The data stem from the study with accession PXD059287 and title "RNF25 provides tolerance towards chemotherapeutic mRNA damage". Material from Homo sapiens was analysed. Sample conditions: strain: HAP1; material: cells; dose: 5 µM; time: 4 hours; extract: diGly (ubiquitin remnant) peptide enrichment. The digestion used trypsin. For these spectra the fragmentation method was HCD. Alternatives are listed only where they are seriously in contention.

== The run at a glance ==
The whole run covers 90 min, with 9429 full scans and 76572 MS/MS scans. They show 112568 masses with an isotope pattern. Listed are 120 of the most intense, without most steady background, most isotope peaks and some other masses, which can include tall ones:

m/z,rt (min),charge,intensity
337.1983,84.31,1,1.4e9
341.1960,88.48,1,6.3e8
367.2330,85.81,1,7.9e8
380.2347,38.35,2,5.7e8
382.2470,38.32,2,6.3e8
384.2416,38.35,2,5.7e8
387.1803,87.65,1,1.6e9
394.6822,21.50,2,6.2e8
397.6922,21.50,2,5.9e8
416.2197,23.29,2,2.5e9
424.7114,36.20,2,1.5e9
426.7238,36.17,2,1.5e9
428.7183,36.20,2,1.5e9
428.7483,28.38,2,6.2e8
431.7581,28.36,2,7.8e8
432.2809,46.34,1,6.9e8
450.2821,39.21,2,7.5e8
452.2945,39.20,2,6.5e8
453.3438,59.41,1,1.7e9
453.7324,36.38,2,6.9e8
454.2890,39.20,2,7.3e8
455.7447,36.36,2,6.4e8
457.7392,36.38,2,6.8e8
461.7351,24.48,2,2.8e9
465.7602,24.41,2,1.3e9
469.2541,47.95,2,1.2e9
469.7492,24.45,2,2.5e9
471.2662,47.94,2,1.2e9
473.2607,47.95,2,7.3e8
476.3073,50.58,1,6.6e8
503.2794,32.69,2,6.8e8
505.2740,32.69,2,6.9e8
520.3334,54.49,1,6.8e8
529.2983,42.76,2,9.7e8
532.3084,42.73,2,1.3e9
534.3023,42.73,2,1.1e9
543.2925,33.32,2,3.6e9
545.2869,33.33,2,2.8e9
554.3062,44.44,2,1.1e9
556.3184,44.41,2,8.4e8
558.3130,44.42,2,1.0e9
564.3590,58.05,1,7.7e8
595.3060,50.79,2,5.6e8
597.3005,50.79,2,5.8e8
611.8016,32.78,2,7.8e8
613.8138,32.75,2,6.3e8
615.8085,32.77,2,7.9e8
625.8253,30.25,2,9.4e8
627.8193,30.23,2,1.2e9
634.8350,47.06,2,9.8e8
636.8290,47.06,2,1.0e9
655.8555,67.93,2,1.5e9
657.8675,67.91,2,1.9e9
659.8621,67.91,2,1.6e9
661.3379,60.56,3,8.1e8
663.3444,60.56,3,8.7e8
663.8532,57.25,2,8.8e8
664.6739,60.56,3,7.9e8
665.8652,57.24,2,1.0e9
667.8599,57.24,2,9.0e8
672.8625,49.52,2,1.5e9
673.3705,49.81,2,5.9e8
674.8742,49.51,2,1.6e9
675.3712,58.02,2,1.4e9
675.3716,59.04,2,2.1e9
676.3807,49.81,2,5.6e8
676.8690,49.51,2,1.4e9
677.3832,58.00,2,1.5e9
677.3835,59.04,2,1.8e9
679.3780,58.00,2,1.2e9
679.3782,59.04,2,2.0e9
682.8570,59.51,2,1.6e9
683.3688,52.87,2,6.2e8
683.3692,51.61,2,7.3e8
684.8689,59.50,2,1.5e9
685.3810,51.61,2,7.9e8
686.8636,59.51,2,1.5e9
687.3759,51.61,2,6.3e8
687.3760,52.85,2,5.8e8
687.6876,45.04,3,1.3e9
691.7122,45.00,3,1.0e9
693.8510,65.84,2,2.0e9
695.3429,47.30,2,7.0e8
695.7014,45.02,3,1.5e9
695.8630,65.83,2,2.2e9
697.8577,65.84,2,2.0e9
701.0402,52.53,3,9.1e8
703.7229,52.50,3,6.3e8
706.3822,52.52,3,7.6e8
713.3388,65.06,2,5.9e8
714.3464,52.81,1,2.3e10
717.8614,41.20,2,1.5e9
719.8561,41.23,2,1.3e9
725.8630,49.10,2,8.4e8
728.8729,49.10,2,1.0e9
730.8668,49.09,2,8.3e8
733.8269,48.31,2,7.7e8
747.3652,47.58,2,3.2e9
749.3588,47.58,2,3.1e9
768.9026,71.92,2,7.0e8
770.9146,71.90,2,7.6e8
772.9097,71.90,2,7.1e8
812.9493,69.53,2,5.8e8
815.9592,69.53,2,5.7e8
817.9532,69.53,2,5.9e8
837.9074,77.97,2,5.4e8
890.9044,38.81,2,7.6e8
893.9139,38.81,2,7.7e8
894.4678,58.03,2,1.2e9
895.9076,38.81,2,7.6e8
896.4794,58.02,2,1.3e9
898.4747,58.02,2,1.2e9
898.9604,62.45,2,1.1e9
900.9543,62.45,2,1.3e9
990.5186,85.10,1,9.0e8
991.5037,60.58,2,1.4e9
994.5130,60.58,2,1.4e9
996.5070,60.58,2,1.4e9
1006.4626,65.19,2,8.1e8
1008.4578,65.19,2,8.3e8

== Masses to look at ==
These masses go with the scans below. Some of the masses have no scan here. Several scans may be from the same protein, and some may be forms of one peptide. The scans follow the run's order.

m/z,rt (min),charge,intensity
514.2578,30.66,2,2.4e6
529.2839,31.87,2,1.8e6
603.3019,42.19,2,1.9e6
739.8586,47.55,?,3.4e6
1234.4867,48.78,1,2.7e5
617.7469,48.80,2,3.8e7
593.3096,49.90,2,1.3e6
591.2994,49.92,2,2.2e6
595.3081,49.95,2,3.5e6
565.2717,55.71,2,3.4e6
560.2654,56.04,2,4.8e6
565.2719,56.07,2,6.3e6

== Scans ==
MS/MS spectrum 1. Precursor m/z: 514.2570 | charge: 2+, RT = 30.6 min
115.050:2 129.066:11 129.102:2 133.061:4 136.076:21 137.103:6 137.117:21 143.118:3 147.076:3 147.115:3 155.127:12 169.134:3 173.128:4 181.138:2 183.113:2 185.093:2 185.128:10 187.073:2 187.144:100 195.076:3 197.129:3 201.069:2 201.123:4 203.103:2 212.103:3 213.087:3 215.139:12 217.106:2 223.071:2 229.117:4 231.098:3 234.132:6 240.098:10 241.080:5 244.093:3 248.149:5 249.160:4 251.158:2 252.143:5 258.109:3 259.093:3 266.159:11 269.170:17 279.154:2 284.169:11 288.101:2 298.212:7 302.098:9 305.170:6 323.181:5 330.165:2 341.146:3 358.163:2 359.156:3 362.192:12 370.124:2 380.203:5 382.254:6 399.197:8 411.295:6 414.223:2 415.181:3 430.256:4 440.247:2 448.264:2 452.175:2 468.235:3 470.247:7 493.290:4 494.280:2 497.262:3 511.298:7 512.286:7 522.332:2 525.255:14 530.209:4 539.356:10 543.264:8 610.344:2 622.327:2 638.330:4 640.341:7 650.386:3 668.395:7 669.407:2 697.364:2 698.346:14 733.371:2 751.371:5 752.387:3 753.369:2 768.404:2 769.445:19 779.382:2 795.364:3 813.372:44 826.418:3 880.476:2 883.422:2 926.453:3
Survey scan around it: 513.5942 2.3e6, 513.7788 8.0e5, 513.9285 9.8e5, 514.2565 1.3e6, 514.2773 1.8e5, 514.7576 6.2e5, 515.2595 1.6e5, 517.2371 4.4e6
Peptide: TLDGELDEK[+8.0142]
Estimated confidence: 99%
From: Laminin subunit beta-1 (LAMB1, P07942)
Identified fragments: 137.117 [y1-H2O]; 155.127 [y1]; 187.144 [a2]; 197.129 [b2-H2O]; 215.139 [b2]; 266.159 [y2-H2O]; 284.169 [y2]; 302.098 [int DGE]; 330.165 [b3]; 358.163 [int ELD]; 399.197 [y3]; 415.181 [int LDGE]; 512.286 [y4]; 698.346 [y6]; 795.364 [y7-H2O]; 813.372 [y7]; 926.453 [y8]

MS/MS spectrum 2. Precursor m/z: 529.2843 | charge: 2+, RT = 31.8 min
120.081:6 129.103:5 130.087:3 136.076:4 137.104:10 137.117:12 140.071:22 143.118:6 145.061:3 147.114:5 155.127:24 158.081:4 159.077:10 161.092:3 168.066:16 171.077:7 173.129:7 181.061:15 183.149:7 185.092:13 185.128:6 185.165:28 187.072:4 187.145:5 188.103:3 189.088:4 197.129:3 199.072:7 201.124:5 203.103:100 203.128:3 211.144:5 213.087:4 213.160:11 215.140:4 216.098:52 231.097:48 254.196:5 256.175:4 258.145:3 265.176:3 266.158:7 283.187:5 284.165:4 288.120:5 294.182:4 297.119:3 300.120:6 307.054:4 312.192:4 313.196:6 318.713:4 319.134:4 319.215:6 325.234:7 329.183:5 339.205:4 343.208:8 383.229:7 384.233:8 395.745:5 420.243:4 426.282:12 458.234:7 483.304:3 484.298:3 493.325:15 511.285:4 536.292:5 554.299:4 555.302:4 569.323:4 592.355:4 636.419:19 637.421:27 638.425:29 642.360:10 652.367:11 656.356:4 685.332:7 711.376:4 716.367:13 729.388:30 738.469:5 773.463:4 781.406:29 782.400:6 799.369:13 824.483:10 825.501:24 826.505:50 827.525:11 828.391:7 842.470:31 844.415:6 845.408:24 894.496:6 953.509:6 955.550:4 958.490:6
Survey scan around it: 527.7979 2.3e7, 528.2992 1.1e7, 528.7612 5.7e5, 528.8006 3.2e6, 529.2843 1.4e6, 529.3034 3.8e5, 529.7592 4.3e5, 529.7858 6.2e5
Peptide: SQLSLADSTK[+8.0142]
Estimated confidence: 99%
From: Coiled-coil domain-containing protein 71L (CCDC71L, Q8N9Z2)
Identified fragments: 137.117 [y1-H2O]; 155.127 [y1]; 188.103 [a2]; 199.072 [b2-NH3]; 216.098 [b2]; 256.175 [y2]; 329.183 [b3]; 343.208 [y3]; 458.234 [y4]; 511.285 [b5-H2O]; 642.360 [y6]; 711.376 [y7-H2O]; 729.388 [y7]; 842.470 [y8]; 953.509 [y9-NH3]

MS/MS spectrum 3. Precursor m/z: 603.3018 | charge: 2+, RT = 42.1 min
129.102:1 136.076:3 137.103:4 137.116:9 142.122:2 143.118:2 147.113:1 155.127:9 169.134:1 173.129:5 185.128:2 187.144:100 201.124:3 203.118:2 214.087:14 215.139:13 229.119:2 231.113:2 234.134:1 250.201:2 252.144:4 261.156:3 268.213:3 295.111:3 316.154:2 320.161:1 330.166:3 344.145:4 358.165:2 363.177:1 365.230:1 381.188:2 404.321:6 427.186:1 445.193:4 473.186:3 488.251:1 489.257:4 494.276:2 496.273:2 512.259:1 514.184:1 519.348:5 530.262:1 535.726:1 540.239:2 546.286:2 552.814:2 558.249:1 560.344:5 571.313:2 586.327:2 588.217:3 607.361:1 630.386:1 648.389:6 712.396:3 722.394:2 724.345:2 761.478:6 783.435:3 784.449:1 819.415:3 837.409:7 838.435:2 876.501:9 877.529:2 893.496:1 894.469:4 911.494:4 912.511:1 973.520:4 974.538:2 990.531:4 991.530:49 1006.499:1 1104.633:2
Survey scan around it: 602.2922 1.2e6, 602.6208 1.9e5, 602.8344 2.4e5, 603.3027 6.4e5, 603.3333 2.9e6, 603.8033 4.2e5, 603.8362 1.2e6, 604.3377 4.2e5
Peptide: FM[+15.9949]QASEDLLK[+8.0142]
Estimated confidence: 75%
From: Isoform 3 of Nucleoside diphosphate kinase B (NME2, P22392-2) (or a close relative), if the peptide is right
Identified fragments: 137.116 [y1-H2O]; 155.127 [y1]; 231.113 [b2-CH4SO]; 250.201 [y2-H2O]; 268.213 [y2]; 295.111 [b2]; 607.361 [y5-H2O]; 712.396 [y6]; 783.435 [y7]; 894.469 [y8-NH3]; 911.494 [y8]

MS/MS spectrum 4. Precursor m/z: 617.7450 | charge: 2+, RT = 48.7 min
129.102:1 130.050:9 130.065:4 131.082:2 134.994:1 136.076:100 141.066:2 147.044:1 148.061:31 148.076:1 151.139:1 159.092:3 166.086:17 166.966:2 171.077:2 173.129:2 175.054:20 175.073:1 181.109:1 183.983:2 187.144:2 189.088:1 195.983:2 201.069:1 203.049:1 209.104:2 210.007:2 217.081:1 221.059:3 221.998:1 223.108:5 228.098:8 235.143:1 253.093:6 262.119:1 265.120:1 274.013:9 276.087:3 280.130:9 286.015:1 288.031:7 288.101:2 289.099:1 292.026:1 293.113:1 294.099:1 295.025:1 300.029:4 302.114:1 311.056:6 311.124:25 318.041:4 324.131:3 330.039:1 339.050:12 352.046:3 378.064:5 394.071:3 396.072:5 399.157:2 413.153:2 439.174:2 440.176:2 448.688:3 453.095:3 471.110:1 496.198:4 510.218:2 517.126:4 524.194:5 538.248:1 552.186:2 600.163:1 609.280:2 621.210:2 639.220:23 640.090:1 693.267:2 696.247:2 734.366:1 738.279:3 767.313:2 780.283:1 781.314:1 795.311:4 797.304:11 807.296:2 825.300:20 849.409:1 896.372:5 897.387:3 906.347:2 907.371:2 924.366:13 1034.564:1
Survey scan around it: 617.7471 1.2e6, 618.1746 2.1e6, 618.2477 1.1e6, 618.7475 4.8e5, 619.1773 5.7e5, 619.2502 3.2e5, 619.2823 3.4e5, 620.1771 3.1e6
Peptide: SC[+125.0477]AHDWVYE
Estimated confidence: 90%
From: Isoform 3 of Nucleoside diphosphate kinase B (NME2, P22392-2) (or a close relative)
Identified fragments: 130.050 [y1-H2O]; 136.076 [immonium Y]; 148.061 [y1]; 159.092 [immonium W]; 181.109 [int AH-CO]; 209.104 [int AH]; 253.093 [int HD]; 288.101 [a2]; 293.113 [y2-H2O]; 302.114 [int DW]; 311.124 [y2]; 324.131 [int AHD]; 413.153 [b6++]; 439.174 [int HDW]; 496.198 [a4]; 524.194 [b4]; 552.186 [int C[+125.0477]AHD]; 621.210 [b5-H2O]; 639.220 [b5]; 797.304 [a6]; 807.296 [b6-H2O]; 825.300 [b6]; 896.372 [a7]; 924.366 [b7]

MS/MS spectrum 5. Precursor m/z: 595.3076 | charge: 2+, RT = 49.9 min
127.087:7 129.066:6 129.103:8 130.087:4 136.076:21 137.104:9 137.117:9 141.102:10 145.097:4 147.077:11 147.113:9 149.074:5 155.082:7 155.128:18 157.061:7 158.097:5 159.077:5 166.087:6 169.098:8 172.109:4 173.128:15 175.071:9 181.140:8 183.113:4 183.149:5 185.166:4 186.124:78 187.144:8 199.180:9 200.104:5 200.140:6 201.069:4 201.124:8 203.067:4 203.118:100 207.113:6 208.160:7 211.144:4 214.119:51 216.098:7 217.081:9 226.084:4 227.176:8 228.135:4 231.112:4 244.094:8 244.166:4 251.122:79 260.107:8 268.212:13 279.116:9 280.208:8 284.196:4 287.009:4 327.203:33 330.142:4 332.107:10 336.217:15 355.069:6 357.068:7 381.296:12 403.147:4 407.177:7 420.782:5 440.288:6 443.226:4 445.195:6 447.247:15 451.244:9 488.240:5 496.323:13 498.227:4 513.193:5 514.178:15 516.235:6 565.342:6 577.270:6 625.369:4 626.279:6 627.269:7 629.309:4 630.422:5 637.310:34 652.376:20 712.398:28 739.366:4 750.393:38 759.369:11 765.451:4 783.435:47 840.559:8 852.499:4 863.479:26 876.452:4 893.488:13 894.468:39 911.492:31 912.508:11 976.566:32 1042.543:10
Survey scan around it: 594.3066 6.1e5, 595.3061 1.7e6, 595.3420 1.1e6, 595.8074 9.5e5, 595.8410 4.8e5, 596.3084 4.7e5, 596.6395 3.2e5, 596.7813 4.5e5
Peptide: FMQASEDLLK[+8.0142]
Estimated confidence: 99%
From: Isoform 3 of Nucleoside diphosphate kinase B (NME2, P22392-2) (or a close relative)
Identified fragments: 137.117 [y1-H2O]; 155.128 [y1]; 251.122 [a2]; 268.212 [y2]; 279.116 [b2]; 332.107 [int SED]; 381.296 [y3]; 403.147 [int ASED]; 407.177 [b3]; 445.195 [int SEDL]; 447.247 [y8-H2O++]; 496.323 [y4]; 625.369 [y5]; 712.398 [y6]; 783.435 [y7]; 893.488 [y8-H2O]; 894.468 [y8-NH3]; 911.492 [y8]; 1042.543 [y9]

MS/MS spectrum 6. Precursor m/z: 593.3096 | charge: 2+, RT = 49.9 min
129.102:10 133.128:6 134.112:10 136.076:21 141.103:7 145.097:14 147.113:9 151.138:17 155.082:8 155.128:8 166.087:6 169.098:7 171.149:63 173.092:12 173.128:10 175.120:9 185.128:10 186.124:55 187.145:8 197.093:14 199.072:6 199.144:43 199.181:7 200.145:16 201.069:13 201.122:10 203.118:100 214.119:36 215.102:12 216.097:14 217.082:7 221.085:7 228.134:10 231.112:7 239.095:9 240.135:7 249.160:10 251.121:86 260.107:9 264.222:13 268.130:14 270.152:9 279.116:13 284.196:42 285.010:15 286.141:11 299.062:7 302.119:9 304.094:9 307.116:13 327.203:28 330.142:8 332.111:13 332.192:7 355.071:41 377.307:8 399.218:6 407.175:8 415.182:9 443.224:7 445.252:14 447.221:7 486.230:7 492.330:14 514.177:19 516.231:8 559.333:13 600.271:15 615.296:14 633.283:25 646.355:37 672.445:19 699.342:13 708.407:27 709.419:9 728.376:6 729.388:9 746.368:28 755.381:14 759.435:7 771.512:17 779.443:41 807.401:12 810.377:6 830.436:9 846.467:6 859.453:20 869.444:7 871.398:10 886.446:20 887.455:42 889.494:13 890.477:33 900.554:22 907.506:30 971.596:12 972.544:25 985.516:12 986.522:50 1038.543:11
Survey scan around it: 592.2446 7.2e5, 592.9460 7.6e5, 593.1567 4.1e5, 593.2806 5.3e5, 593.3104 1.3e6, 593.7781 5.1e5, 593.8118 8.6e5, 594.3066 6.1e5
Against scan 5, the neutral mass is about 4.00 Da lighter. Shared peaks include scan 5's b2 and b3. Shifted by that mass: that scan's y2 to 264.222, y3 to 377.307, y4 to 492.330, y6 to 708.407, y7 to 779.443.
Peptide: FMQASEDLLK[+4.0251]
Estimated confidence: 99%
From: Isoform 3 of Nucleoside diphosphate kinase B (NME2, P22392-2) (or a close relative)
Identified fragments: 133.128 [y1-H2O]; 134.112 [y1-NH3]; 151.138 [y1]; 251.121 [a2]; 264.222 [y2]; 279.116 [b2]; 377.307 [y3]; 407.175 [b3]; 445.252 [y8-H2O++]; 492.330 [y4]; 708.407 [y6]; 779.443 [y7]; 889.494 [y8-H2O]; 890.477 [y8-NH3]; 907.506 [y8]; 1038.543 [y9]

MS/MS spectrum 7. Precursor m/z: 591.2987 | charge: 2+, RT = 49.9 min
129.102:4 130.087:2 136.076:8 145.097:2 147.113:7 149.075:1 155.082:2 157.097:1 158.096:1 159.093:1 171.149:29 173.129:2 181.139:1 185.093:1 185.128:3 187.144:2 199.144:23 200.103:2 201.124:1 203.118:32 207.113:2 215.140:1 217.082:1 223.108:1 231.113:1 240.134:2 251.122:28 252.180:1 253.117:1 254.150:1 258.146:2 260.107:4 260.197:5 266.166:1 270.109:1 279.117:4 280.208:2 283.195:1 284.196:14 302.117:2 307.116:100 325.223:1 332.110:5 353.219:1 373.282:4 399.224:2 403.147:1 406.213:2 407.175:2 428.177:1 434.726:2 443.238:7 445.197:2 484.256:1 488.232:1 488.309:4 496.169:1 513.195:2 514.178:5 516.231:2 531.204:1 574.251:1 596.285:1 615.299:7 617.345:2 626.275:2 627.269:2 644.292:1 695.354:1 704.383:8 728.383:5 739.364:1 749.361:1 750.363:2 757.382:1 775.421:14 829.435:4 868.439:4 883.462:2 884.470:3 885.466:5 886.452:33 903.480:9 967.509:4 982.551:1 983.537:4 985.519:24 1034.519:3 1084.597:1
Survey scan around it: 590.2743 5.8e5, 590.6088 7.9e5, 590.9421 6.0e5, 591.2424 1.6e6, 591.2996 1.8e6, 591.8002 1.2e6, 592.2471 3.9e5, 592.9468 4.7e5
Compared with scan 6, this peptide measures about 4.02 Da lighter. Shared peaks include scan 6's b2 and b3. Moved by the same mass: scan 6's y1 to 147.113, y2 to 260.197, y3 to 373.282, y4 to 488.309, y6 to 704.383.
Peptide: FMQASEDLLK
Estimated confidence: 99%
From: Isoform 3 of Nucleoside diphosphate kinase B (NME2, P22392-2) (or a close relative)
Identified fragments: 129.102 [y1-H2O]; 130.087 [y1-NH3]; 147.113 [y1]; 251.122 [a2]; 260.197 [y2]; 279.117 [b2]; 332.110 [int SED]; 373.282 [y3]; 403.147 [int ASED]; 407.175 [b3]; 443.238 [y8-H2O++]; 445.197 [int SEDL]; 488.309 [y4]; 617.345 [y5]; 704.383 [y6]; 775.421 [y7]; 885.466 [y8-H2O]; 886.452 [y8-NH3]; 903.480 [y8]; 1034.519 [y9]

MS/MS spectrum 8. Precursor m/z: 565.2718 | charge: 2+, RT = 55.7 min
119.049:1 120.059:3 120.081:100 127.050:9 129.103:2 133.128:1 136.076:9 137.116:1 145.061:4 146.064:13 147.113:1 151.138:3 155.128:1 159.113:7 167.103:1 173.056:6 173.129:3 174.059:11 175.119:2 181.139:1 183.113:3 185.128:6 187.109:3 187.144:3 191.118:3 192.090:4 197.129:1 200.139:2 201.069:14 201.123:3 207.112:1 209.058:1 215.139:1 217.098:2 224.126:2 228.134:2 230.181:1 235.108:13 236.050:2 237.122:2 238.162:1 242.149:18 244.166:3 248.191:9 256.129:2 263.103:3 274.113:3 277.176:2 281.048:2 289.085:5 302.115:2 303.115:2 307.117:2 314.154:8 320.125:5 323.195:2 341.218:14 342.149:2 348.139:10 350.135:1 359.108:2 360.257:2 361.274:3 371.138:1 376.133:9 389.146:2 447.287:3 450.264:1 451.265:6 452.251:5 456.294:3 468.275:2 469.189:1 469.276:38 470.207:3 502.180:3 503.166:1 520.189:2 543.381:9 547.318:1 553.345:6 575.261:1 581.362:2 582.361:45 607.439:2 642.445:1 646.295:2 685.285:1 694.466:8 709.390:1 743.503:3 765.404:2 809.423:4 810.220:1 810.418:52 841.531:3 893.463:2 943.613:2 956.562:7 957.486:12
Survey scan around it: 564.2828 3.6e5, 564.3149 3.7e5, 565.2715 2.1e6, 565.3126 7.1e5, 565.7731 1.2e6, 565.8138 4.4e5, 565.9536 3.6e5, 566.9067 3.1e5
Peptide: GDFC[+125.0477]IQVGR[+10.0083]
Estimated confidence: 90%
From: Isoform 3 of Nucleoside diphosphate kinase B (NME2, P22392-2) (or a close relative)
Identified fragments: 120.081 [immonium F]; 145.061 [a2]; 173.056 [b2]; 185.128 [y1]; 200.139 [int QV-CO]; 228.134 [int QV]; 235.108 [int DF-CO]; 242.149 [y2]; 263.103 [int DF]; 302.115 [b3-H2O]; 314.154 [int C[+125.0477]I-CO]; 320.125 [b3]; 341.218 [y3]; 342.149 [int C[+125.0477]I]; 348.139 [int FC[+125.0477]-CO]; 376.133 [int FC[+125.0477]]; 451.265 [y4-H2O]; 452.251 [y4-NH3]; 469.276 [y4]; 470.207 [int C[+125.0477]IQ]; 582.361 [y5]; 810.418 [y6]; 957.486 [y7]

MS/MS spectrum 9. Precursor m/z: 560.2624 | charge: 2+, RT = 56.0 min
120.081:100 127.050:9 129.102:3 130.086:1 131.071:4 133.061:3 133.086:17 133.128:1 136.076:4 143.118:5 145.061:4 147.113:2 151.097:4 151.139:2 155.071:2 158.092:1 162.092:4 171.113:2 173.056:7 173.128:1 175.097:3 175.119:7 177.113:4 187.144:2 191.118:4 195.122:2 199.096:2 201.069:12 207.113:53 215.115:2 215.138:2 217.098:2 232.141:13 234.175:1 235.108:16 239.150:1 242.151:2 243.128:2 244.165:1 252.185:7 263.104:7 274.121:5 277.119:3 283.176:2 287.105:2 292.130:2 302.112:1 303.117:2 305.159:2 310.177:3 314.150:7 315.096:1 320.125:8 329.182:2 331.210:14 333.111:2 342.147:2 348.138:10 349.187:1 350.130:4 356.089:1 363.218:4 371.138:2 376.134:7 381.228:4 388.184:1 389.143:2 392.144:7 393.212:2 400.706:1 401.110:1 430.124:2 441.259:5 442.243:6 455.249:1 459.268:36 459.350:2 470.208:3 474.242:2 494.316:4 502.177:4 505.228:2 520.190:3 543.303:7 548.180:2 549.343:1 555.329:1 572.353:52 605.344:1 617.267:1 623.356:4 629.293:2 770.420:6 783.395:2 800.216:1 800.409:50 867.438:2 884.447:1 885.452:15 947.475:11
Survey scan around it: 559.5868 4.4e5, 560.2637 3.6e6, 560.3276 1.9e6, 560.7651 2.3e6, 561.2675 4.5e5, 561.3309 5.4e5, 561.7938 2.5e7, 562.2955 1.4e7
Relative to scan 8, this peptide measures about 10.02 Da lighter. Recurring here: that scan's b2 and b3. Moved by the same mass: scan 8's y4 to 459.268, y5 to 572.353, y6 to 800.409, y7 to 947.475.
Peptide: GDFC[+125.0477]IQVGR
Estimated confidence: 90%
From: Isoform 3 of Nucleoside diphosphate kinase B (NME2, P22392-2) (or a close relative)
Identified fragments: 120.081 [immonium F]; 145.061 [a2]; 158.092 [y1-NH3]; 173.056 [b2]; 175.119 [y1]; 215.115 [y2-NH3]; 232.141 [y2]; 235.108 [int DF-CO]; 242.151 [int IQ]; 263.104 [int DF]; 292.130 [a3]; 302.112 [b3-H2O]; 320.125 [b3]; 331.210 [y3]; 342.147 [int C[+125.0477]I]; 348.138 [int FC[+125.0477]-CO]; 376.134 [int FC[+125.0477]]; 400.706 [y6++]; 441.259 [y4-H2O]; 442.243 [y4-NH3]; 459.268 [y4]; 470.208 [int C[+125.0477]IQ]; 474.242 [y7++]; 520.190 [a4]; 548.180 [b4]; 555.329 [y5-NH3]; 572.353 [y5]; 800.409 [y6]; 947.475 [y7]

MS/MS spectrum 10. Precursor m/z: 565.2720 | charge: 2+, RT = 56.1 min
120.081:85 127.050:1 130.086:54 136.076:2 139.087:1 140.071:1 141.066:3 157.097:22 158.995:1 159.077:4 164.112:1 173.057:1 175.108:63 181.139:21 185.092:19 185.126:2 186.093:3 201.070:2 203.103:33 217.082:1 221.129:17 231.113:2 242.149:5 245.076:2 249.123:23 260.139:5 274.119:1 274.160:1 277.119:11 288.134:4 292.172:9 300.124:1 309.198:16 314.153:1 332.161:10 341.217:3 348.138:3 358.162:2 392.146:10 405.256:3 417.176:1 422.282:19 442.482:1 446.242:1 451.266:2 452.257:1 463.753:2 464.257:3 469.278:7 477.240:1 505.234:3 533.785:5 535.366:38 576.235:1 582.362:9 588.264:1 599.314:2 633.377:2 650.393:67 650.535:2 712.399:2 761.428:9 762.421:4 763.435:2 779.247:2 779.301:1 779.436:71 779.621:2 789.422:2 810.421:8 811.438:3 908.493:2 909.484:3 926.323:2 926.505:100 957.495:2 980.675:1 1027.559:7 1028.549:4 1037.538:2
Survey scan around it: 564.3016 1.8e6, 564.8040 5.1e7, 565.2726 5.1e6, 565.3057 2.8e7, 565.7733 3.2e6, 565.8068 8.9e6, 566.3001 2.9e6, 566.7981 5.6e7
The same precursor as scan 8 and at about the same time. The peaks in common include scan 8's b2, y1, y2, y3, y4, y5, y6 and y7.
Peptide: GDFC[+125.0477]IQVGR[+10.0083]
Estimated confidence: 90%
From: Isoform 3 of Nucleoside diphosphate kinase B (NME2, P22392-2) (or a close relative)
Identified fragments: 120.081 [immonium F]; 173.057 [b2]; 185.126 [y1]; 242.149 [y2]; 341.217 [y3]; 451.266 [y4-H2O]; 469.278 [y4]; 582.362 [y5]; 810.421 [y6]; 957.495 [y7]

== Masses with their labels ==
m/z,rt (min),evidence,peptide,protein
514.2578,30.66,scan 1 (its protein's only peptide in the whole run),TLDGELDEK[+8.0142],LAMB1 (rests on one peptide)
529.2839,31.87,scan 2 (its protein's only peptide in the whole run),SQLSLADSTK[+8.0142],CCDC71L (rests on one peptide)
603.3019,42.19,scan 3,FM[+15.9949]QASEDLLK[+8.0142] (uncertain),"NME2 (or a close relative), if the peptide is right"
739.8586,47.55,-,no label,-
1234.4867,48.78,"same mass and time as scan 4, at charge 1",SC[+125.0477]AHDWVYE,NME2 (or a close relative)
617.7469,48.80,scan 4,SC[+125.0477]AHDWVYE,NME2 (or a close relative)
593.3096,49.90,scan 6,FMQASEDLLK[+4.0251],NME2 (or a close relative)
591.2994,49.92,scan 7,FMQASEDLLK,NME2 (or a close relative)
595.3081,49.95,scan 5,FMQASEDLLK[+8.0142],NME2 (or a close relative)
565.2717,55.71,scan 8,GDFC[+125.0477]IQVGR[+10.0083],NME2 (or a close relative)
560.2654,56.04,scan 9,GDFC[+125.0477]IQVGR,NME2 (or a close relative)
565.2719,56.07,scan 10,GDFC[+125.0477]IQVGR[+10.0083],NME2 (or a close relative)

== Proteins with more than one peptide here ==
- Scans 4, 5, 6, 7, 8, 9 and 10: 3 peptides of Isoform 3 of Nucleoside diphosphate kinase B (NME2, P22392-2). These scans cover residues 40-49, 106-114 and 259-267 of its 267 residues. Each could also come from a close relative. Scan 3 may belong here too.